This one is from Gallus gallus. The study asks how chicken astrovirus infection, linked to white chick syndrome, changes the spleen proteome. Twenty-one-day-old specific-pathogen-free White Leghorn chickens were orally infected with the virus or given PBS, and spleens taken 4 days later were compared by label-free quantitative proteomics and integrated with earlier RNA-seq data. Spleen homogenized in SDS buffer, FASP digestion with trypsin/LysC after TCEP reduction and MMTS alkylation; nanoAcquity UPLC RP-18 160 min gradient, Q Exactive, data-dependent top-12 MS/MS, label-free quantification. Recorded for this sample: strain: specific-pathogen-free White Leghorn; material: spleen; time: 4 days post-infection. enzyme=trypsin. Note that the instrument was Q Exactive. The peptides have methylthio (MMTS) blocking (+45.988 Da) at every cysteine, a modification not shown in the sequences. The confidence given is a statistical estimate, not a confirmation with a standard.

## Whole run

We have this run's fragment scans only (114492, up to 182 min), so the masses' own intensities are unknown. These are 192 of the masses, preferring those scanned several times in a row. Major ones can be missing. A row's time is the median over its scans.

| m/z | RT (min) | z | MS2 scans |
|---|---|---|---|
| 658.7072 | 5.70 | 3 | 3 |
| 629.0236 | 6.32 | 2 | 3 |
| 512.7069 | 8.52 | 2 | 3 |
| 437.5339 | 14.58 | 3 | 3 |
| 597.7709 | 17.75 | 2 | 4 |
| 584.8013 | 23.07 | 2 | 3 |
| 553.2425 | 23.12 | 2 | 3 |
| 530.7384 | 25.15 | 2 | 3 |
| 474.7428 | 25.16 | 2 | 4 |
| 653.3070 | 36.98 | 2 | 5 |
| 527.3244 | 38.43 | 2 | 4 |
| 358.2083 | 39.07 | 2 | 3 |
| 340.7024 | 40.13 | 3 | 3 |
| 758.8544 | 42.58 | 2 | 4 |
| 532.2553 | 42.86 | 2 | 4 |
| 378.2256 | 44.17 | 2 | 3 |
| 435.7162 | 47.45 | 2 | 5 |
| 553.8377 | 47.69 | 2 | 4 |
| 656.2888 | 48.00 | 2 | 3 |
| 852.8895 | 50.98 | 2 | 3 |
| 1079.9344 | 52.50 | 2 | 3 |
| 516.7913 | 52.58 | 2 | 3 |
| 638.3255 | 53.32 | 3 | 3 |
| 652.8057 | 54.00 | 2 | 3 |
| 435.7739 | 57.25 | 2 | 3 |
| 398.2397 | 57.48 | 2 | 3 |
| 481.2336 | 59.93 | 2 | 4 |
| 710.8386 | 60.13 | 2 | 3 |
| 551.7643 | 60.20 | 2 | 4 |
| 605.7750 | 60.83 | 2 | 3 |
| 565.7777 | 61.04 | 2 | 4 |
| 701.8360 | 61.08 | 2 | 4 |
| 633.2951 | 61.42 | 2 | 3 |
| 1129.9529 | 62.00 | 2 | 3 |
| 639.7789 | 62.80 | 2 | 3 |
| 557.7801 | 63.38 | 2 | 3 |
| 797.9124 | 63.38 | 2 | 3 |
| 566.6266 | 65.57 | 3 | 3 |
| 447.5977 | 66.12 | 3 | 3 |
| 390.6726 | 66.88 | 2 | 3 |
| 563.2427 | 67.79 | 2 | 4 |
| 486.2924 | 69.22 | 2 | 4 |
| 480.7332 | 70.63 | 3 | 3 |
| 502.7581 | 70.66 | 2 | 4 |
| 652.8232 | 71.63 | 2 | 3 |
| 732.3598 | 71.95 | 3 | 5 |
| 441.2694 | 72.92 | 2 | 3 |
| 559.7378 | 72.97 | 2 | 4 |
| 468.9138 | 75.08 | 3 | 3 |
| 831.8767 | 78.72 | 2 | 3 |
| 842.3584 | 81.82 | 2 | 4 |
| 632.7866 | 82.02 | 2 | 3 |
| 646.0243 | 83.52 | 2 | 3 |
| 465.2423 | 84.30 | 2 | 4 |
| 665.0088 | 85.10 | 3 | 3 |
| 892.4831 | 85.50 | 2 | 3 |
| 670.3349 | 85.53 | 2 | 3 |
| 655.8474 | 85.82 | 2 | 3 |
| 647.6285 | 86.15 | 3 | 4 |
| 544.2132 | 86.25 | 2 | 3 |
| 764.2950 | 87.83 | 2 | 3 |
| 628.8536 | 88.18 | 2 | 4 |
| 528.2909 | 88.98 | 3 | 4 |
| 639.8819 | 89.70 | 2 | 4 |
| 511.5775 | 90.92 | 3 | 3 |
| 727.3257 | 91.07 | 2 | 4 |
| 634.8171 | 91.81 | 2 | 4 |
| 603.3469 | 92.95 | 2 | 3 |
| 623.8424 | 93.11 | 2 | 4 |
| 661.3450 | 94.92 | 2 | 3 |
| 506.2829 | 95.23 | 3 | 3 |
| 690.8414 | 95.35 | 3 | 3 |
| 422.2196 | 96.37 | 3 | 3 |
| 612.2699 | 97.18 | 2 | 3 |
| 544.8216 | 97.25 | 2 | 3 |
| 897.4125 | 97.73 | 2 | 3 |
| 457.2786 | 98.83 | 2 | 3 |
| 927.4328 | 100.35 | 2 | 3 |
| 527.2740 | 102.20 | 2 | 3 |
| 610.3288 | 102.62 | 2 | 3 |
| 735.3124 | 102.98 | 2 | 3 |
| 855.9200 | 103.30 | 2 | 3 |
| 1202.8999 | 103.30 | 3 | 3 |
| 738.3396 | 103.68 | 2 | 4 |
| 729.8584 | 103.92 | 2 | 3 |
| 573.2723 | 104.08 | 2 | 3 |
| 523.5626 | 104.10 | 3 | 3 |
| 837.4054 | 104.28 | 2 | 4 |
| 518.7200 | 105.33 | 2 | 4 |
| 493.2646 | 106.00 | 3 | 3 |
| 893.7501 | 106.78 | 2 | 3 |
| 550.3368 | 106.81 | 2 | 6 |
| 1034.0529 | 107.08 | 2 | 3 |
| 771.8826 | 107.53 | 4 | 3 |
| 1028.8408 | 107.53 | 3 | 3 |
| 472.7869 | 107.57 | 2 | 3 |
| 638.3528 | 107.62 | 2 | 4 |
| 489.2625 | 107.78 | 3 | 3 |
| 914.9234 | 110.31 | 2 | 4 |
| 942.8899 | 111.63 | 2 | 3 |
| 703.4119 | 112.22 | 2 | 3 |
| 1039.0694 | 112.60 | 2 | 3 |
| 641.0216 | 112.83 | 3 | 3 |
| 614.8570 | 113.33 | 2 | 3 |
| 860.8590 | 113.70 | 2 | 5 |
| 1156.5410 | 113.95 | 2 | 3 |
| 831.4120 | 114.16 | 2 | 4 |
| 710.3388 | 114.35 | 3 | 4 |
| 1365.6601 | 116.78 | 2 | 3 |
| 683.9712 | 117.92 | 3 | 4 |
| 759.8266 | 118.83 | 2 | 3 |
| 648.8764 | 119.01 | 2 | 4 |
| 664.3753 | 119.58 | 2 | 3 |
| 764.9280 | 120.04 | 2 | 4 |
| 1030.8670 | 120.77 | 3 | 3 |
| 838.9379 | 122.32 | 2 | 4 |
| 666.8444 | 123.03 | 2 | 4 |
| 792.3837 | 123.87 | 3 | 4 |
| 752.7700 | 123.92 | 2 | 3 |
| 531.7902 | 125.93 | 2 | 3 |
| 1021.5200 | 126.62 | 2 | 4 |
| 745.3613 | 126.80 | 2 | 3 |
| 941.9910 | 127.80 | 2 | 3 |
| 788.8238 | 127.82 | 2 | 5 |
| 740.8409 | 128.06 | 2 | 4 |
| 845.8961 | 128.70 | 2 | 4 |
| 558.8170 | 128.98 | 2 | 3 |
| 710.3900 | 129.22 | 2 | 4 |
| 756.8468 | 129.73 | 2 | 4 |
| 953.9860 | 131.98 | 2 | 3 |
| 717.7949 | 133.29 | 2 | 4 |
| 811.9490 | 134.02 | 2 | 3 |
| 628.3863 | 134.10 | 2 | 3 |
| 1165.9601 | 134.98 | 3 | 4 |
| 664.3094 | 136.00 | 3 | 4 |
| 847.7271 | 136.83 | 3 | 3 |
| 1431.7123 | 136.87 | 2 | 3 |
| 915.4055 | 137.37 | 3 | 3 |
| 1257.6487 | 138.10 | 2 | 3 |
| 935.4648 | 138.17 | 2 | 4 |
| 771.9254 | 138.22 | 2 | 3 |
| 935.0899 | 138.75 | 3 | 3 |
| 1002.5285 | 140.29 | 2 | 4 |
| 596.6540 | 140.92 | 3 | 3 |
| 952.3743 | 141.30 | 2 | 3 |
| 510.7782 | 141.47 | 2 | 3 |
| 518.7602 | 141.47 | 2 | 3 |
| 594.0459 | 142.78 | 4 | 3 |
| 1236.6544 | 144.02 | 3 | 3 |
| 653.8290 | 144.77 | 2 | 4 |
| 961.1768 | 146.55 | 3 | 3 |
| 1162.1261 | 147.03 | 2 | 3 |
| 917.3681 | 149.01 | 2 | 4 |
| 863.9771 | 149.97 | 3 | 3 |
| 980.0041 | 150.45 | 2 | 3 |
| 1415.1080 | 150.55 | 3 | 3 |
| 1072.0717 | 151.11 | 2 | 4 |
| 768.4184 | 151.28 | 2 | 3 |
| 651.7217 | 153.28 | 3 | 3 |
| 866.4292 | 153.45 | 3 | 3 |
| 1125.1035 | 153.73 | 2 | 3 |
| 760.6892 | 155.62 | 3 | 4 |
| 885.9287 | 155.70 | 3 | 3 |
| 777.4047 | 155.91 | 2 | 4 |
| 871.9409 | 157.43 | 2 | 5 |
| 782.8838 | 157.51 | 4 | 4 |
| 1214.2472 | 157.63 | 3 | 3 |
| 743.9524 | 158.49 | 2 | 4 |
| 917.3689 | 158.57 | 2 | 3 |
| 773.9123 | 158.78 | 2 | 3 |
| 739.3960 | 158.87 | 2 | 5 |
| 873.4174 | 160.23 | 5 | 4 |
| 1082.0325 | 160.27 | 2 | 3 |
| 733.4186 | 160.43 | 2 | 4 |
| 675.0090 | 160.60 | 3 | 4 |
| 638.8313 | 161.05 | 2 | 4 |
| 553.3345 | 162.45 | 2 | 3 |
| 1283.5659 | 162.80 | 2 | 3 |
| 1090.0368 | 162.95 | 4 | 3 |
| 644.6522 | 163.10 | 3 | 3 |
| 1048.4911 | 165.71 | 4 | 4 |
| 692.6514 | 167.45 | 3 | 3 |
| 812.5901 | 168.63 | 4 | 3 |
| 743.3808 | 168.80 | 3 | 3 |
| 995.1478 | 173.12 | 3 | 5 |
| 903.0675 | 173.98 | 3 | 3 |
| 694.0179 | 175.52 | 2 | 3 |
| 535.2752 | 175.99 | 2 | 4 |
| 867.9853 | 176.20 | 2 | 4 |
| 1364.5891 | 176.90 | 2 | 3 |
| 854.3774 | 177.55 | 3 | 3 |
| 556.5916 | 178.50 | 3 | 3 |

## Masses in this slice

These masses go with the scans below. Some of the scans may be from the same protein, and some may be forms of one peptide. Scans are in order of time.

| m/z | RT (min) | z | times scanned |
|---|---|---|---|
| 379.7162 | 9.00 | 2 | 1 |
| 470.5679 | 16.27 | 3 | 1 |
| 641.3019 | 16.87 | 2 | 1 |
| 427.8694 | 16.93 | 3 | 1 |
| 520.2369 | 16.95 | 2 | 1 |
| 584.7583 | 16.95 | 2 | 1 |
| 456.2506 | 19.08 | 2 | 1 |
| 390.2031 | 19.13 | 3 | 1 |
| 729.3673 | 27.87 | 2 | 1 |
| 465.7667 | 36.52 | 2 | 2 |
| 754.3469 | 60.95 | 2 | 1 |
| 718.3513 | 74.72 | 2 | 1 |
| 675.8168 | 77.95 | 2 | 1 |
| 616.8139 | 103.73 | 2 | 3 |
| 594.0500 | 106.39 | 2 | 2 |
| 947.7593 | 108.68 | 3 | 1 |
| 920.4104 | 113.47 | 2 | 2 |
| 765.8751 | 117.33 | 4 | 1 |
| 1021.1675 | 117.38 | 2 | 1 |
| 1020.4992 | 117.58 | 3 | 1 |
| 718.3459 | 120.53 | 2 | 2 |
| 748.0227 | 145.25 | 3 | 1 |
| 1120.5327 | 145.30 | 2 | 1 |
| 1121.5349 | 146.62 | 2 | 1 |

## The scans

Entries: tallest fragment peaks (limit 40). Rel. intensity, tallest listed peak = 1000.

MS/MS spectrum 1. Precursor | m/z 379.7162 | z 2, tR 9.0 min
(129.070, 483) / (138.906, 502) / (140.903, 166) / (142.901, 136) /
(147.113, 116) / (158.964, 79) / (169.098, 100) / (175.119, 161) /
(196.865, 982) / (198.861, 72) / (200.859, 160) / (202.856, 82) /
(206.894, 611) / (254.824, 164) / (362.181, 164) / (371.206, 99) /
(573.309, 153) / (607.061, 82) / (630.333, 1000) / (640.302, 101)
Assignments: 175.119 y1 | 573.309 y7 | 630.333 y8 | 371.206 b5 | 169.098 b2-17
ID: KGAGGAAAR
P(correct): 85%
Alternatives: something unlisted - 15%
Source protein: H1.10 linker histone (H1-10, A0A1D5PKI0)

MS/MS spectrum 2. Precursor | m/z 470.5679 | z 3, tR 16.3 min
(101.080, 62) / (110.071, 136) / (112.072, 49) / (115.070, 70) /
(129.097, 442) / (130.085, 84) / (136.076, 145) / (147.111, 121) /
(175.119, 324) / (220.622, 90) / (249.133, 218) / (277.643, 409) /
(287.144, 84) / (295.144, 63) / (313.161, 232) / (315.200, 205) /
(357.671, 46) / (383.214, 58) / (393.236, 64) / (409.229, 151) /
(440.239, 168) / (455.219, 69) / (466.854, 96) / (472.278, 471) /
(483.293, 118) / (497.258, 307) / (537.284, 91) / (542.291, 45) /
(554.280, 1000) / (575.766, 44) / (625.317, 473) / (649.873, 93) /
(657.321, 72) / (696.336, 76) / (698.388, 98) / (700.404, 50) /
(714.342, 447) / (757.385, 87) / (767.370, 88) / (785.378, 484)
Assignments: 175.119 y1 | 383.214 y3 | 440.239 y4 | 220.622 y4^2 | 497.258 y5 | 249.133 y5^2 | 554.280 y6 | 277.643 y6^2 | 625.317 y7 | 313.161 y7^2 | 542.291 b6 | 657.321 b7 | 714.342 b8 | 357.671 b8^2 | 785.378 b9 | 696.336 b8-18 | 767.370 b9-18 | 757.385 a9 | 110.071 imm. H
ID: KLEGGGDGAAGGGAHR
P(correct): 99%
Source protein: H1.10 linker histone (H1-10, A0A1D5PKI0)

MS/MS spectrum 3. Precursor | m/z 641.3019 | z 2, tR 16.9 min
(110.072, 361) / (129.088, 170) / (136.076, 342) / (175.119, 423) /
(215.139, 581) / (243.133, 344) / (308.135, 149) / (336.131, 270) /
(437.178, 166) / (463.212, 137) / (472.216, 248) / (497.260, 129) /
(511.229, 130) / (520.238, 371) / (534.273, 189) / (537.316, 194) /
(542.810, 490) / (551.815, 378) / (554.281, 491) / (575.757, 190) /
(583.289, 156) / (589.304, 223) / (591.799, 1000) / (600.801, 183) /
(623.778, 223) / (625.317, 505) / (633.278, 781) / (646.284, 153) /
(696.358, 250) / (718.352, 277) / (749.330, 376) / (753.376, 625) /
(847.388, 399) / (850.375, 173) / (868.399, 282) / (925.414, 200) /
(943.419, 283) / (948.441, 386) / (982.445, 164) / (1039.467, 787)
Against scan 2, the neutral mass is about 128.09 Da lighter. The peaks in common include that scan's y1, y5, y6 and y7.
Assignments: 175.119 y1 | 497.260 y5 | 554.281 y6 | 625.317 y7 | 696.358 y8 | 753.376 y9 | 868.399 y10 | 925.414 y11 | 463.212 y11^2 | 982.445 y12 | 1039.467 y13 | 520.238 y13^2 | 243.133 b2 | 511.229 y13-18^2 | 575.757 y14-18^2 | 215.139 a2 | 110.072 imm. H
ID: LEGGGDGAAGGGAHR
P(correct): 99%
Source protein: H1.10 linker histone (H1-10, A0A1D5PKI0)

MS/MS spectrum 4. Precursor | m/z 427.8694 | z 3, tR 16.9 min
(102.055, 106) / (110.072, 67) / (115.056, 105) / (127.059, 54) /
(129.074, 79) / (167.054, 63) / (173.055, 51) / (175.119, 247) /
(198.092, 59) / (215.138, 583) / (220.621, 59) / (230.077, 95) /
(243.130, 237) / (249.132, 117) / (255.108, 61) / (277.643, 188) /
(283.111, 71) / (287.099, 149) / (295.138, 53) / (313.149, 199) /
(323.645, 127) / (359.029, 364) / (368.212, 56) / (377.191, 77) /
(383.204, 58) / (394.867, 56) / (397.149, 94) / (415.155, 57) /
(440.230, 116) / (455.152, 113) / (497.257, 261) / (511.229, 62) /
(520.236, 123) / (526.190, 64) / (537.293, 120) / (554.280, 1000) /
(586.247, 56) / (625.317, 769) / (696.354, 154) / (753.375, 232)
The same neutral mass as scan 3, in a different charge state and at about the same time. Recurring here: that scan's y1, y5, y6, y7, y8, y9 and y13^2.
Assignments: 175.119 y1 | 220.621 y4^2 | 497.257 y5 | 249.132 y5^2 | 554.280 y6 | 277.643 y6^2 | 625.317 y7 | 696.354 y8 | 753.375 y9 | 377.191 y9^2 | 520.236 y13^2 | 586.247 b7 | 511.229 y13-18^2 | 215.138 a2 | 173.055 int. GD | 230.077 int. GGD | 287.099 int. GGGD | 102.055 imm. E | 110.072 imm. H
ID: LEGGGDGAAGGGAHR
P(correct): 99%
Source protein: H1.10 linker histone (H1-10, A0A1D5PKI0)

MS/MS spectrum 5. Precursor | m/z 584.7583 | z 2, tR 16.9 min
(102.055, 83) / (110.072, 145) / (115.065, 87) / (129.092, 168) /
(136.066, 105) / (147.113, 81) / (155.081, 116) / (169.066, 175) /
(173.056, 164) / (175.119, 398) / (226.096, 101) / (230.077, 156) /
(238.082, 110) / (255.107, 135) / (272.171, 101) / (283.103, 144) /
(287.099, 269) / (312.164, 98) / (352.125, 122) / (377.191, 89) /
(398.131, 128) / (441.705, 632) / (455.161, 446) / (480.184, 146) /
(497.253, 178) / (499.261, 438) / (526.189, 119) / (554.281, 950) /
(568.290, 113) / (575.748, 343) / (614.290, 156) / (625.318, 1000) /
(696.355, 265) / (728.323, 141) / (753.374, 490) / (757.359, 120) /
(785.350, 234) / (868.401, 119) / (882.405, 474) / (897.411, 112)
Relative to scan 4, the neutral mass is about 113.08 Da lighter. The peaks in common include that scan's y1, y5, y6, y7, y8, y9 and y9^2.
Assignments: 175.119 y1 | 497.253 y5 | 554.281 y6 | 625.318 y7 | 696.355 y8 | 753.374 y9 | 377.191 y9^2 | 868.401 y10 | 283.103 b4-18 | 398.131 b5-18 | 526.189 b7-18 | 102.055 a1 | 575.748 p-18^2 | 173.056 int. GD | 230.077 int. GGD | 287.099 int. GGGD | 110.072 imm. H
ID: EGGGDGAAGGGAHR
P(correct): 99%
Source protein: H1.10 linker histone (H1-10, A0A1D5PKI0)

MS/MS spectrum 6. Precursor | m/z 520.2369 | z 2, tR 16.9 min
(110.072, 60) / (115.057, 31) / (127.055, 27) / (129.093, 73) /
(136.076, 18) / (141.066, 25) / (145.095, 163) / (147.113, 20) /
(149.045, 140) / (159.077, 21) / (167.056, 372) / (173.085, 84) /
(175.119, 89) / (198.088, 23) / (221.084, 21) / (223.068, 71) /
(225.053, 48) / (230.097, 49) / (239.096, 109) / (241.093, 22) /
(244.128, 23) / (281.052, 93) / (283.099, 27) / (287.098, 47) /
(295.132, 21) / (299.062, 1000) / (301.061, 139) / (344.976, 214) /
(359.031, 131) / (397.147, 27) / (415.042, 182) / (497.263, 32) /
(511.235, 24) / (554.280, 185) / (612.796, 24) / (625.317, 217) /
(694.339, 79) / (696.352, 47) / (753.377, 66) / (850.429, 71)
Compared with scan 5, the neutral mass is about 129.04 Da lighter. Recurring here: scan 5's y1, y5, y6, y7, y8 and y9.
Assignments: 175.119 y1 | 497.263 y5 | 554.280 y6 | 625.317 y7 | 696.352 y8 | 753.377 y9 | 287.098 b4 | 397.147 b6-18 | 511.235 p-18^2 | 110.072 imm. H
ID: GGGDGAAGGGAHR
P(correct): 99%
Source protein: H1.10 linker histone (H1-10, A0A1D5PKI0)

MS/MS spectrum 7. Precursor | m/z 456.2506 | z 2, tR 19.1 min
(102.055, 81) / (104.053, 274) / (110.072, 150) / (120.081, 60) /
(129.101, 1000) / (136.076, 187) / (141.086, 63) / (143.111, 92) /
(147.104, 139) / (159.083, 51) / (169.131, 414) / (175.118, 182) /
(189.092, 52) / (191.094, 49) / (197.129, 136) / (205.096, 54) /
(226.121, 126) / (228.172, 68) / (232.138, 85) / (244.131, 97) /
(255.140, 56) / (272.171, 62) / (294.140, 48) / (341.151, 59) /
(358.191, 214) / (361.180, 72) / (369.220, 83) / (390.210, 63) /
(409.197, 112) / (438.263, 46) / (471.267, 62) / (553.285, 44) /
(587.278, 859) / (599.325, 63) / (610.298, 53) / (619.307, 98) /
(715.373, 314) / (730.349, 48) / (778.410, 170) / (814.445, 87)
Assignments: 175.118 y1 | 232.138 y2 | 361.180 y3 | 587.278 y5 | 294.140 y5^2 | 715.373 y6 | 358.191 y6^2 | 814.445 y7 | 197.129 b2 | 169.131 a2 | 228.172 int. VK | 102.055 imm. E
ID: PVKPEEGR
P(correct): 99%
Source protein: Rho-related GTP-binding protein RhoC (RHOC, Q9PSX7)

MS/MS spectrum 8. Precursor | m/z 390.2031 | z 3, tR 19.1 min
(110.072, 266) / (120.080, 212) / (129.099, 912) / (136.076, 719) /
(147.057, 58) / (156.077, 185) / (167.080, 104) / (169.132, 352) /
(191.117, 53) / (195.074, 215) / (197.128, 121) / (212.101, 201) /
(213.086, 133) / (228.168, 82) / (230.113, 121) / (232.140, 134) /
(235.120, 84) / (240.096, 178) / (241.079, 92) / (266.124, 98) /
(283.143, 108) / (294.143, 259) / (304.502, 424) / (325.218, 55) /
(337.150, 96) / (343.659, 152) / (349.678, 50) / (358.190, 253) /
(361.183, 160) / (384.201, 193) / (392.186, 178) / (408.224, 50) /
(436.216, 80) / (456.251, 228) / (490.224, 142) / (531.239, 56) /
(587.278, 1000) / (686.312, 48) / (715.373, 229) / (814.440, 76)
Relative to scan 7, this peptide measures about 257.10 Da heavier. Recurring here: that scan's y2, y3, y5, y5^2, y6, y6^2 and y7.
Assignments: 232.140 y2 | 361.183 y3 | 490.224 y4 | 587.278 y5 | 294.143 y5^2 | 715.373 y6 | 358.190 y6^2 | 814.440 y7 | 456.251 y8^2 | 304.502 y8^3 | 349.678 y6-17^2 | 240.096 b2-18 | 241.079 b2-17 | 337.150 b3-18 | 436.216 b4-18 | 230.113 a2 | 384.201 p-18^3 | 169.132 int. PV-28 | 197.128 int. PV
ID: QEPVKPEEGR
P(correct): 99%
Source protein: Rho-related GTP-binding protein RhoC (RHOC, Q9PSX7)

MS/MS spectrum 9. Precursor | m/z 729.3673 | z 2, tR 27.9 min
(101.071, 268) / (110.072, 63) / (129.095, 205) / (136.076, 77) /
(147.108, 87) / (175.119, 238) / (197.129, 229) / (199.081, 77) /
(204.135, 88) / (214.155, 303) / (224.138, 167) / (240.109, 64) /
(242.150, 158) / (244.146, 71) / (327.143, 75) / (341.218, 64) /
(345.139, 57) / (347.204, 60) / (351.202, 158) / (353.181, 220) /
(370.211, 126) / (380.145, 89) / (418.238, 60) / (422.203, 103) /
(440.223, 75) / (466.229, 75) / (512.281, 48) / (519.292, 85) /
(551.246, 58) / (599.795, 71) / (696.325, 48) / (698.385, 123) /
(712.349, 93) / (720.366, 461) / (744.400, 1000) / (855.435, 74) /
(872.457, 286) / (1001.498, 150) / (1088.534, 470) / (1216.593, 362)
Assignments: 175.119 y1 | 347.204 y3 | 418.238 y4 | 519.292 y5 | 744.400 y7 | 872.457 y8 | 1001.498 y9 | 1088.534 y10 | 1216.593 y11 | 242.150 b2 | 370.211 b3 | 855.435 y8-17 | 599.795 y11-18^2 | 224.138 b2-18 | 353.181 b3-17 | 696.325 b6-18 | 101.071 a1 | 214.155 a2 | 720.366 p-18^2 | 345.139 int. QSE
ID: QLQSEQPQTATAR
P(correct): 99%
Source protein: V-type proton ATPase subunit H (ATP6V1H, A0A8V0XJL5)

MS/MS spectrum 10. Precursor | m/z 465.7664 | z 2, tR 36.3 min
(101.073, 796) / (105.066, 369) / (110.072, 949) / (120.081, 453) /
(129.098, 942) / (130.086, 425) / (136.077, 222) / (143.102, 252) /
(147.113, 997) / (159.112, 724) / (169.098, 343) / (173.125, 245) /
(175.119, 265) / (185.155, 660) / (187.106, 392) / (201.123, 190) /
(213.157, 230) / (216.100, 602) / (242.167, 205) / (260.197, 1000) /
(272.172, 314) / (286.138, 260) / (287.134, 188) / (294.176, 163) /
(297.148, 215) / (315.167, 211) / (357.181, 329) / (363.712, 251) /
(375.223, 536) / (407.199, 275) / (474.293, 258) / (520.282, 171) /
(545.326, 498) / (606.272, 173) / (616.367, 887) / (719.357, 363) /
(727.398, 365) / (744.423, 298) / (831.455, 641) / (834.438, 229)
Assignments: 147.113 y1 | 260.197 y2 | 375.223 y3 | 474.293 y4 | 545.326 y5 | 616.367 y6 | 744.423 y7 | 831.455 y8 | 187.106 b2 | 315.167 b3 | 130.086 y1-17 | 727.398 y7-17 | 363.712 y7-18^2 | 169.098 b2-18 | 159.112 a2 | 216.100 int. SQ | 286.138 int. AVD | 287.134 int. SQA
ID: VSQAAVDLK
P(correct): 99%
Source protein: Guanine nucleotide-binding protein subunit gamma (GNG5, R4GKD1)

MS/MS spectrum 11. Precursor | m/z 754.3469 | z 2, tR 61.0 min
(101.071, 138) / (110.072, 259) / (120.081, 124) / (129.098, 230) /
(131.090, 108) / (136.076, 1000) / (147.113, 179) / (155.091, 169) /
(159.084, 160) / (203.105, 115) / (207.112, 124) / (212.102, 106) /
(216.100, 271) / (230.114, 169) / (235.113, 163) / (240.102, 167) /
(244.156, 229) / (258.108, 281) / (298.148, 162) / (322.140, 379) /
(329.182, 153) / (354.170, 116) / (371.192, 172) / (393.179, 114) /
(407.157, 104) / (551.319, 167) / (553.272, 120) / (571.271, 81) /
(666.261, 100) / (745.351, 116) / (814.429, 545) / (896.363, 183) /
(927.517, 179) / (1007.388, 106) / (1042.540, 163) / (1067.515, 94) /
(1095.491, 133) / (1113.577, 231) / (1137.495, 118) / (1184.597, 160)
Assignments: 147.113 y1 | 666.261 y6 | 896.363 y8 | 1137.495 y10 | 258.108 b2 | 371.192 b3 | 1007.388 y9-17 | 240.102 b2-18 | 354.170 b3-17 | 101.071 a1 | 230.114 a2 | 745.351 p-18^2
ID: QELLQTEGNQCAK
P(correct): 90%
Source protein: V-type proton ATPase subunit H (ATP6V1H, A0A8V0XJL5)

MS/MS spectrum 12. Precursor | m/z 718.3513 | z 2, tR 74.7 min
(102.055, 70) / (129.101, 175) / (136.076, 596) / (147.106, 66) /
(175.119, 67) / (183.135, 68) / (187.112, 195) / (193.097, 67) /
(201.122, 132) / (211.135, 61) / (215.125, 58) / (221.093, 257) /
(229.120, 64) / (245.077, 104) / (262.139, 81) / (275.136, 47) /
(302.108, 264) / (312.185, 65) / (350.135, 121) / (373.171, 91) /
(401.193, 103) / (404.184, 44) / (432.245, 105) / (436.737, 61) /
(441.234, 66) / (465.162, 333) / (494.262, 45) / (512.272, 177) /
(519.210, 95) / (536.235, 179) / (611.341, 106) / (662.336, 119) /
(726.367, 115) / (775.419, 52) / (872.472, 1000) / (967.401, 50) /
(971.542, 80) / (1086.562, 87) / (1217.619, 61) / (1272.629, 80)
Assignments: 262.139 y2 | 432.245 y4 | 662.336 y6 | 775.419 y7 | 872.472 y8 | 436.737 y8^2 | 971.542 y9 | 1086.562 y10 | 1272.629 y12 | 221.093 b2 | 350.135 b3 | 465.162 b4 | 129.101 y1-18 | 193.097 a2 | 245.077 int. ED | 441.234 int. PLTE | 512.272 int. PLTEA | 611.341 int. PLTEAV | 102.055 imm. E | 136.076 imm. Y
ID: YGEDVPLTEAVDK
P(correct): 99%
Source protein: CD63 antigen (CD63, A0A8V0ZSG5)

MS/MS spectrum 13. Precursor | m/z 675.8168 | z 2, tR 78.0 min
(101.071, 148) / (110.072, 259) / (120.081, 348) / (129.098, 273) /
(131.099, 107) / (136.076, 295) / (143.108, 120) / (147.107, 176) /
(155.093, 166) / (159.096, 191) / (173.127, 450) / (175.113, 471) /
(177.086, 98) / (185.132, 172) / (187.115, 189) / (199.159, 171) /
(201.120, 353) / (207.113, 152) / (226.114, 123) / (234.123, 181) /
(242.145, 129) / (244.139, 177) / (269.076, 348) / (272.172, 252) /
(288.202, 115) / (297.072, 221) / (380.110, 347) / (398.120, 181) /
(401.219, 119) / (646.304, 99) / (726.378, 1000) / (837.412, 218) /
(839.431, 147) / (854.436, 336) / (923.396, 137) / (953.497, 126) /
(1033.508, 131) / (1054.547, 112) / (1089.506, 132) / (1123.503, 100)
Assignments: 272.172 y2 | 726.378 y6 | 854.436 y7 | 953.497 y8 | 1054.547 y9 | 297.072 b2 | 398.120 b3 | 837.412 y7-17 | 380.110 b3-18 | 269.076 a2 | 101.071 imm. Q | 120.081 imm. F
ID: CFTVQPVEEPR
P(correct): 90%
Source protein: Dedicator of cytokinesis protein 2 (DOCK2B, A0A8V0XQR0)

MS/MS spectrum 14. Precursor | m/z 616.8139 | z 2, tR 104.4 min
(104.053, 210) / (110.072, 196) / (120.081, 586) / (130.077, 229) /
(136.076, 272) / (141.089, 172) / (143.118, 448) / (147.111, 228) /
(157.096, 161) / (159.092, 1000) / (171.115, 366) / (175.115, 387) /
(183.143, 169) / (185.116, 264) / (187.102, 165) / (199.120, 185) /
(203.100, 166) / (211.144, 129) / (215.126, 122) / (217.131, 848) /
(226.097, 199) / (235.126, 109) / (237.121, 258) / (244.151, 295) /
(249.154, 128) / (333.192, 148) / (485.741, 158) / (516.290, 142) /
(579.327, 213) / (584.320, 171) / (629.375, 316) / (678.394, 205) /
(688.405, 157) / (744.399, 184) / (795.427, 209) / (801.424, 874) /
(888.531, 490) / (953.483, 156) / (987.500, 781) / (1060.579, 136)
Assignments: 516.290 y4 | 629.375 y5 | 744.399 y6 | 801.424 y7 | 987.500 y8 | 485.741 y8-17^2 | 104.053 imm. M | 159.092 imm. W
ID: MLWGDLNQVR selected as M+1
P(correct): 90%
Source protein: Dedicator of cytokinesis protein 2 (DOCK2B, A0A8V0XQR0)

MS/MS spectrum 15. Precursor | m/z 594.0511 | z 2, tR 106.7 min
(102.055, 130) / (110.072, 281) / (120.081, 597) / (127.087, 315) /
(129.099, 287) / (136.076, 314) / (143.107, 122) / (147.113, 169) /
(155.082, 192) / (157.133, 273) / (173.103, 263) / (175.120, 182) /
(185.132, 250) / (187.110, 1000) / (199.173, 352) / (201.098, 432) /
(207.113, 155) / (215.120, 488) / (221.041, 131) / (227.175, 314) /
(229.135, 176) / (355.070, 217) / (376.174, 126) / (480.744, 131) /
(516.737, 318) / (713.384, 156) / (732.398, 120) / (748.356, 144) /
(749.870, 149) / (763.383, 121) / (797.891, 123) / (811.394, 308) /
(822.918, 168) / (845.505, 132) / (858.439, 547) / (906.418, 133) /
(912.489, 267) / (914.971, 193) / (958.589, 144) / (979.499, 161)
Assignments: none made
ID: no peptide assigned

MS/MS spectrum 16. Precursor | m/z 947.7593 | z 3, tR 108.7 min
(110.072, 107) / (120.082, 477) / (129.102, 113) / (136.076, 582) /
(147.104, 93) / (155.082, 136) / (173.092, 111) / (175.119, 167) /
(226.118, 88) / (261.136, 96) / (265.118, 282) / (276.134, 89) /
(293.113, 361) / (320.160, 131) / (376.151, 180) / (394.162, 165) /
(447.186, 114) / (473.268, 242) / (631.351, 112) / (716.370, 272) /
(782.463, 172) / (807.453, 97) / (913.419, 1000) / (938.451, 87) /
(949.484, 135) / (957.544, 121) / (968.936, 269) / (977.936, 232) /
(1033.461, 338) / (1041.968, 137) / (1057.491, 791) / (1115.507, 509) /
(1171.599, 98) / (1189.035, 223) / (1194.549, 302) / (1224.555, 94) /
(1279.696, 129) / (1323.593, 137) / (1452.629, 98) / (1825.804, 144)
Assignments: 175.119 y1 | 716.370 y6 | 1057.491 y9 | 1194.549 y10 | 1323.593 y11 | 1452.629 y12 | 913.419 y15^2 | 977.936 y16^2 | 1041.968 y17^2 | 1115.507 y18^2 | 1189.035 y19^2 | 1224.555 y20^2 | 293.113 b2 | 394.162 b3 | 968.936 y16-18^2 | 1033.461 y17-17^2 | 376.151 b3-18 | 447.186 b4-18 | 265.118 a2 | 155.082 int. TA-18 | 173.092 int. TA | 276.134 int. FQ | 320.160 int. TAF | 110.072 imm. H | 120.082 imm. F | 136.076 imm. Y
ID: YETAFFQEPYLEEHPEDQGNIER
P(correct): 99%
Source protein: Dedicator of cytokinesis protein 2 (DOCK2B, A0A8V0XQR0)

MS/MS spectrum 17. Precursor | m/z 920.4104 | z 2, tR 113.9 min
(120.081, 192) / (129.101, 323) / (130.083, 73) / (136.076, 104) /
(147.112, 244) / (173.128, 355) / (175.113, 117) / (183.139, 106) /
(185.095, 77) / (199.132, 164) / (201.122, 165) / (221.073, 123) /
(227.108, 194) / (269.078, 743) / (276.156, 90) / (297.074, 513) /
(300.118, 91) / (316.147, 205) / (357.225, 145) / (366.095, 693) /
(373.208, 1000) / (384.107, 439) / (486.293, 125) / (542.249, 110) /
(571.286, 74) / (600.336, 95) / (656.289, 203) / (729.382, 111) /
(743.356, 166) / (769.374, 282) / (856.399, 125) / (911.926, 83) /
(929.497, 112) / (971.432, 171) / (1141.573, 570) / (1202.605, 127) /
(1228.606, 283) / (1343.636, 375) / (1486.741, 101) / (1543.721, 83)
Assignments: 147.112 y1 | 276.156 y2 | 373.208 y3 | 486.293 y4 | 600.336 y5 | 729.382 y6 | 929.497 y8 | 1141.573 y10 | 571.286 y10^2 | 1228.606 y11 | 1343.636 y12 | 297.074 b2 | 384.107 b3 | 129.101 y1-18 | 366.095 b3-18 | 269.078 a2 | 173.128 int. SI-28 | 201.122 int. SI | 300.118 int. DSP | 542.249 int. PDSLE | 656.289 int. PDSLEN | 120.081 imm. F
ID: CFSIDSPDSLENIPEK
P(correct): 99%
Source protein: Rho-related GTP-binding protein RhoC (RHOC, Q9PSX7)

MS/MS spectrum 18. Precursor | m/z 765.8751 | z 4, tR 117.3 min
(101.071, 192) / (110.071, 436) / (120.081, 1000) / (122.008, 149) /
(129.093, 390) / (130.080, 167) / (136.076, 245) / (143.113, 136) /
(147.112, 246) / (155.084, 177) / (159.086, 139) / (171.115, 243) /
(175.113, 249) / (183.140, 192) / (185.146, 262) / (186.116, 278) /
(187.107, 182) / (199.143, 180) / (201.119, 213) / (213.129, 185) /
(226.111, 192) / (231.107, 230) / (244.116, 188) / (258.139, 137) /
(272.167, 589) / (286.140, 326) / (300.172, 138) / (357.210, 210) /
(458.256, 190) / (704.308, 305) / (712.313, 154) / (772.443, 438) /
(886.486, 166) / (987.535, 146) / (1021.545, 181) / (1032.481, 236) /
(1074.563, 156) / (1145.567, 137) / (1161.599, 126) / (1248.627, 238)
Assignments: 147.112 y1 | 772.443 y6 | 886.486 y7 | 987.535 y8 | 1074.563 y9 | 1161.599 y10 | 1248.627 y11 | 712.313 b12-18^2 | 101.071 a1 | 110.071 imm. H | 120.081 imm. F
ID: QFCLQNAQHDPLLTGVSSSTNPFRPQK selected as M+1
P(correct): 75%
Alternatives: QFCLQN(deam)AQHDPLLTGVSSSTNPFRPQK - 10%; something unlisted - 15%
The extra dalton could be deamidation or an isotope peak.
Source protein: Guanine nucleotide-binding protein subunit gamma (GNG5, R4GKD1), if the peptide is right

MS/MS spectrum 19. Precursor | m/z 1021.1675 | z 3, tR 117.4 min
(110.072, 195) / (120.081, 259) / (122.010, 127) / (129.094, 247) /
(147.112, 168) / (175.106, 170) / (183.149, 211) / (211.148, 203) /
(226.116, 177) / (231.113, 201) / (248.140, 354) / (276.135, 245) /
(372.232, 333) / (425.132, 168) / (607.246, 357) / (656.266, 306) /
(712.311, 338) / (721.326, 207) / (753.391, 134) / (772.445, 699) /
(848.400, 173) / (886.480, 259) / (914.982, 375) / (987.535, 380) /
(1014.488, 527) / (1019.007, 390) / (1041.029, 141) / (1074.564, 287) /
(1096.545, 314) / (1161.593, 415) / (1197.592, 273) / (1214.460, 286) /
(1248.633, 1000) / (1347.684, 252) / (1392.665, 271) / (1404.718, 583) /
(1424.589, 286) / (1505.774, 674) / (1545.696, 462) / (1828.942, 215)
Assignments: 147.112 y1 | 772.445 y6 | 886.480 y7 | 987.535 y8 | 1074.564 y9 | 1161.593 y10 | 1248.633 y11 | 1347.684 y12 | 1404.718 y13 | 1505.774 y14 | 753.391 y14^2 | 914.982 y17^2 | 1041.029 y19^2 | 1197.592 y22^2 | 1392.665 y25^2 | 276.135 b2 | 425.132 b3 | 721.326 b12^2 | 1096.545 y20-17^2 | 1214.460 b10-17 | 607.246 b10-18^2 | 656.266 b11-17^2 | 1424.589 b12-17 | 712.311 b12-18^2 | 848.400 b15-17^2 | 248.140 a2 | 1014.488 p-18^3 | 226.116 int. PQ | 110.072 imm. H | 120.081 imm. F
ID: QFCLQNAQHDPLLTGVSSSTNPFRPQK selected as M+2
P(correct): 98%
Source protein: Guanine nucleotide-binding protein subunit gamma (GNG5, R4GKD1)

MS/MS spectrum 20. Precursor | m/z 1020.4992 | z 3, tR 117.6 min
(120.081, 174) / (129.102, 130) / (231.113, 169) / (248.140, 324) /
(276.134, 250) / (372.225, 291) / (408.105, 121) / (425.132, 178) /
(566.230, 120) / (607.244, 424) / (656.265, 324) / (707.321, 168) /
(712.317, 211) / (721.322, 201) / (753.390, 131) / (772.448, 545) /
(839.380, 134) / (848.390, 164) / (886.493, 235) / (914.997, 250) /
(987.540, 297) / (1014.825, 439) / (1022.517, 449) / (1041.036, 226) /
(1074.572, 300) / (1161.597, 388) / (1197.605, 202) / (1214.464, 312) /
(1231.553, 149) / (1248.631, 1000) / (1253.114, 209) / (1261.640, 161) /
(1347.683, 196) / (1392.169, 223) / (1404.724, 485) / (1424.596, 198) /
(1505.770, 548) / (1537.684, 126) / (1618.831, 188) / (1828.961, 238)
Assignments: 372.225 y3 | 772.448 y6 | 886.493 y7 | 987.540 y8 | 1074.572 y9 | 1161.597 y10 | 1248.631 y11 | 1347.683 y12 | 1404.724 y13 | 1505.770 y14 | 753.390 y14^2 | 1618.831 y15 | 914.997 y17^2 | 1041.036 y19^2 | 1197.605 y22^2 | 1261.640 y23^2 | 276.134 b2 | 425.132 b3 | 721.322 b12^2 | 129.102 y1-18 | 1253.114 y23-17^2 | 408.105 b3-17 | 1214.464 b10-17 | 607.244 b10-18^2 | 656.265 b11-17^2 | 1424.596 b12-17 | 712.317 b12-18^2 | 1537.684 b13-17 | 848.390 b15-17^2 | 248.140 a2 | 1014.825 p-17^3 | 120.081 imm. F
ID: QFCLQNAQHDPLLTGVSSSTNPFRPQK
P(correct): 99%
Source protein: Guanine nucleotide-binding protein subunit gamma (GNG5, R4GKD1)

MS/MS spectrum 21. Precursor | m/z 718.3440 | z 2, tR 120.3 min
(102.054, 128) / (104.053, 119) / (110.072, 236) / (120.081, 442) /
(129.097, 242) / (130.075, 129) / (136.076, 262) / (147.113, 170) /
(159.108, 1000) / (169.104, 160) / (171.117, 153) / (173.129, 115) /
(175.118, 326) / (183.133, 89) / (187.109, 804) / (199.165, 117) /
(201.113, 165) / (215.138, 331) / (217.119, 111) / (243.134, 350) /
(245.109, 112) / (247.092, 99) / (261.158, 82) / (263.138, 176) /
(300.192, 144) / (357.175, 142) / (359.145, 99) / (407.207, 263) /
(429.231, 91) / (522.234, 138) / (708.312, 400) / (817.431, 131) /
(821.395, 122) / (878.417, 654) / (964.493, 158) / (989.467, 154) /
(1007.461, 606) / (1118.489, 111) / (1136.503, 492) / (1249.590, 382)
Assignments: 175.118 y1 | 407.207 y3 | 522.234 y4 | 708.312 y5 | 821.395 y6 | 878.417 y7 | 1007.461 y8 | 1136.503 y9 | 1249.590 y10 | 187.109 b2 | 300.192 b3 | 429.231 b4 | 1118.489 y9-18 | 215.138 int. LE-28 | 243.134 int. LE | 102.054 imm. E | 104.053 imm. M
ID: SVLEEGLWDTMR
P(correct): 90%
Source protein: CD63 antigen (CD63, A0A8V0ZSG5)

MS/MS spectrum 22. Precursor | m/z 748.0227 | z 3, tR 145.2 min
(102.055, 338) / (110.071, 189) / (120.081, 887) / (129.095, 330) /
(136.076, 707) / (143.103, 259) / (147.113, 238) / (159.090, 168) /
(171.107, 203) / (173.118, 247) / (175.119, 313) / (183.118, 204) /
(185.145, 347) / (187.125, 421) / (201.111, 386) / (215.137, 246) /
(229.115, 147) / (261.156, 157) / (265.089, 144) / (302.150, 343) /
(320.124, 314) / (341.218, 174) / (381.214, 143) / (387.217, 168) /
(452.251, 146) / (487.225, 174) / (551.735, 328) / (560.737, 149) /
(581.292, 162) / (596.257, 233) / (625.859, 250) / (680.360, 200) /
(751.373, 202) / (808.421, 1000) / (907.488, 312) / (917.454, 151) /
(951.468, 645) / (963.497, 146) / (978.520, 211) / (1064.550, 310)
Assignments: 147.113 y1 | 381.214 y3 | 452.251 y4 | 581.292 y5 | 680.360 y6 | 808.421 y8 | 907.488 y9 | 978.520 y10 | 215.137 b2 | 102.055 imm. E | 120.081 imm. F
ID: LTSLNCDPTEAAAVGAVEASFK selected as M+2
P(correct): 85%
Alternatives: LTSLN(deam)CDPTEAAAVGAVEASFK selected as M+1 - 5%
The extra dalton could be deamidation or an isotope peak.
Source protein: Pyruvate kinase (PKLR, A0A8V0ZG96)

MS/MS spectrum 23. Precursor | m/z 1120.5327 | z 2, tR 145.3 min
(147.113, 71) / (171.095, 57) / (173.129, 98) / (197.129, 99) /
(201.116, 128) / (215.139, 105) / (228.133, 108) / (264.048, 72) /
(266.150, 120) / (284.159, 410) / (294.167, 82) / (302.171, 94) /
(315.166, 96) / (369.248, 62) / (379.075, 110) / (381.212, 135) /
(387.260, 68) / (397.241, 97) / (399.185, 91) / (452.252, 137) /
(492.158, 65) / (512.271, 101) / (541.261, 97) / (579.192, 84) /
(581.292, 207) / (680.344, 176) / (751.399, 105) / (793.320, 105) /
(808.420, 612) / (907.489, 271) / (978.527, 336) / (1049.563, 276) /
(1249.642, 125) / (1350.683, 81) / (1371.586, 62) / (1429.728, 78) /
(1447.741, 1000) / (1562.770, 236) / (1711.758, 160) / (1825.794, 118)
Assignments: 147.113 y1 | 381.212 y3 | 452.252 y4 | 581.292 y5 | 751.399 y7 | 808.420 y8 | 907.489 y9 | 978.527 y10 | 1049.563 y11 | 1249.642 y13 | 1350.683 y14 | 1447.741 y15 | 1562.770 y16 | 1711.758 y17 | 1825.794 y18 | 215.139 b2 | 302.171 b3 | 793.320 b7 | 1429.728 y15-18 | 197.129 b2-18 | 284.159 b3-18 | 397.241 b4-18 | 512.271 b5-17 | 228.133 int. LN | 264.048 int. NC | 315.166 int. SLN | 379.075 int. NCD | 399.185 int. PTEA | 492.158 int. LNCD | 541.261 int. PTEAAA
ID: LTSLNCDPTEAAAVGAVEASFK
P(correct): 99%
Source protein: Pyruvate kinase (PKLR, A0A8V0ZG96)

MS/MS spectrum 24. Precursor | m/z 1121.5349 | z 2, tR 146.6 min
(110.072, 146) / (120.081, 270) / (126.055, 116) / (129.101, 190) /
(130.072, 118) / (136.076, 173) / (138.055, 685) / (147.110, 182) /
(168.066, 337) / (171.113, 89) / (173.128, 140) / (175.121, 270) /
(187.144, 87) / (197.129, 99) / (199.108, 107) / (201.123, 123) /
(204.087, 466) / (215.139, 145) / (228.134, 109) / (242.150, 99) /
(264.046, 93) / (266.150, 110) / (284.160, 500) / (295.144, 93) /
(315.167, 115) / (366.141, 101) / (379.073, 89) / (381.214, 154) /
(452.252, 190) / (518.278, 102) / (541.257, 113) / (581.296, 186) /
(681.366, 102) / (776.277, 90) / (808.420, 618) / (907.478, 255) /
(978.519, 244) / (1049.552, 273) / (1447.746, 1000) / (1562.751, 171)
Assignments: 381.214 y3 | 452.252 y4 | 581.296 y5 | 808.420 y8 | 907.478 y9 | 978.519 y10 | 1049.552 y11 | 1447.746 y15 | 1562.751 y16 | 215.139 b2 | 129.101 y1-18 | 197.129 b2-18 | 284.160 b3-18 | 187.144 a2 | 171.113 int. AV | 173.128 int. SL-28 | 199.108 int. PT | 201.123 int. SL | 228.134 int. LN | 242.150 int. AAV | 264.046 int. NC | 315.167 int. SLN | 379.073 int. NCD | 120.081 imm. F
ID: LTSLNCDPTEAAAVGAVEASFK selected as M+2
P(correct): 90%
Source protein: Pyruvate kinase (PKLR, A0A8V0ZG96)

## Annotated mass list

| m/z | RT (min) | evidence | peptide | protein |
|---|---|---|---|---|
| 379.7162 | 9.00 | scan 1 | KGAGGAAAR | H1-10 |
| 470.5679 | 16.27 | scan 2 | KLEGGGDGAAGGGAHR | H1-10 |
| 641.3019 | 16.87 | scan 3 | LEGGGDGAAGGGAHR | H1-10 |
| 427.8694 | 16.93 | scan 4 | LEGGGDGAAGGGAHR | H1-10 |
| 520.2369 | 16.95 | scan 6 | GGGDGAAGGGAHR | H1-10 |
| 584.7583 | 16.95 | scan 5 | EGGGDGAAGGGAHR | H1-10 |
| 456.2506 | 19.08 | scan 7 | PVKPEEGR | RHOC |
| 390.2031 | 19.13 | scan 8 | QEPVKPEEGR | RHOC |
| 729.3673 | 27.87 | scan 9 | QLQSEQPQTATAR | ATP6V1H |
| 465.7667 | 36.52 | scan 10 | VSQAAVDLK | GNG5 |
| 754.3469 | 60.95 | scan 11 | QELLQTEGNQCAK | ATP6V1H |
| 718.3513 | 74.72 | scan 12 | YGEDVPLTEAVDK | CD63 |
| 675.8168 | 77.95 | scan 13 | CFTVQPVEEPR | DOCK2B |
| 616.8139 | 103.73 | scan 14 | MLWGDLNQVR selected as M+1 | DOCK2B |
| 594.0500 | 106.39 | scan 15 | no label | - |
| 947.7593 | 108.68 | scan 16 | YETAFFQEPYLEEHPEDQGNIER | DOCK2B |
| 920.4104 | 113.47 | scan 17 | CFSIDSPDSLENIPEK | RHOC |
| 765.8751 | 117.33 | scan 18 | QFCLQNAQHDPLLTGVSSSTNPFRPQK selected as M+1 (uncertain) | GNG5, if the peptide is right |
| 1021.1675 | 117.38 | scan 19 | QFCLQNAQHDPLLTGVSSSTNPFRPQK selected as M+2 | GNG5 |
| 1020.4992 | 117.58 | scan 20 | QFCLQNAQHDPLLTGVSSSTNPFRPQK | GNG5 |
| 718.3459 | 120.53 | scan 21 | SVLEEGLWDTMR | CD63 |
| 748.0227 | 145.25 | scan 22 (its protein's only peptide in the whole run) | LTSLNCDPTEAAAVGAVEASFK selected as M+2 | PKLR (rests on one peptide) |
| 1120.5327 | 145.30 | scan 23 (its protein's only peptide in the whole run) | LTSLNCDPTEAAAVGAVEASFK | PKLR (rests on one peptide) |
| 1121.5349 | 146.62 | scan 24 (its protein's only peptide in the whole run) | LTSLNCDPTEAAAVGAVEASFK selected as M+2 | PKLR (rests on one peptide) |

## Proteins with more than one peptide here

- Scans 1, 2, 3, 4, 5 and 6: 5 peptides of H1.10 linker histone (H1-10, A0A1D5PKI0). These scans cover residues 128-143 and 173-181 of its 215 residues.
- Scans 7, 8 and 17: 3 peptides of Rho-related GTP-binding protein RhoC (RHOC, Q9PSX7). These scans cover residues 83-98 and 136-145 of its 193 residues.
- Scans 9 and 11: 2 peptides of V-type proton ATPase subunit H (ATP6V1H, A0A8V0XJL5). These scans cover residues 86-98 and 493-505 of its 506 residues.
- Scans 10, 19 and 20: 2 peptides of Guanine nucleotide-binding protein subunit gamma (GNG5, R4GKD1). These scans cover residues 28-63 of its 68 residues. Scan 18 may belong here too.
- Scans 12 and 21: 2 peptides of CD63 antigen (CD63, A0A8V0ZSG5). These scans cover residues 157-168 and 170-182 of its 283 residues.
- Scans 13, 14 and 16: 3 peptides of Dedicator of cytokinesis protein 2 (DOCK2B, A0A8V0XQR0). These scans cover residues 386-395, 1329-1339 and 1467-1489 of its 1830 residues.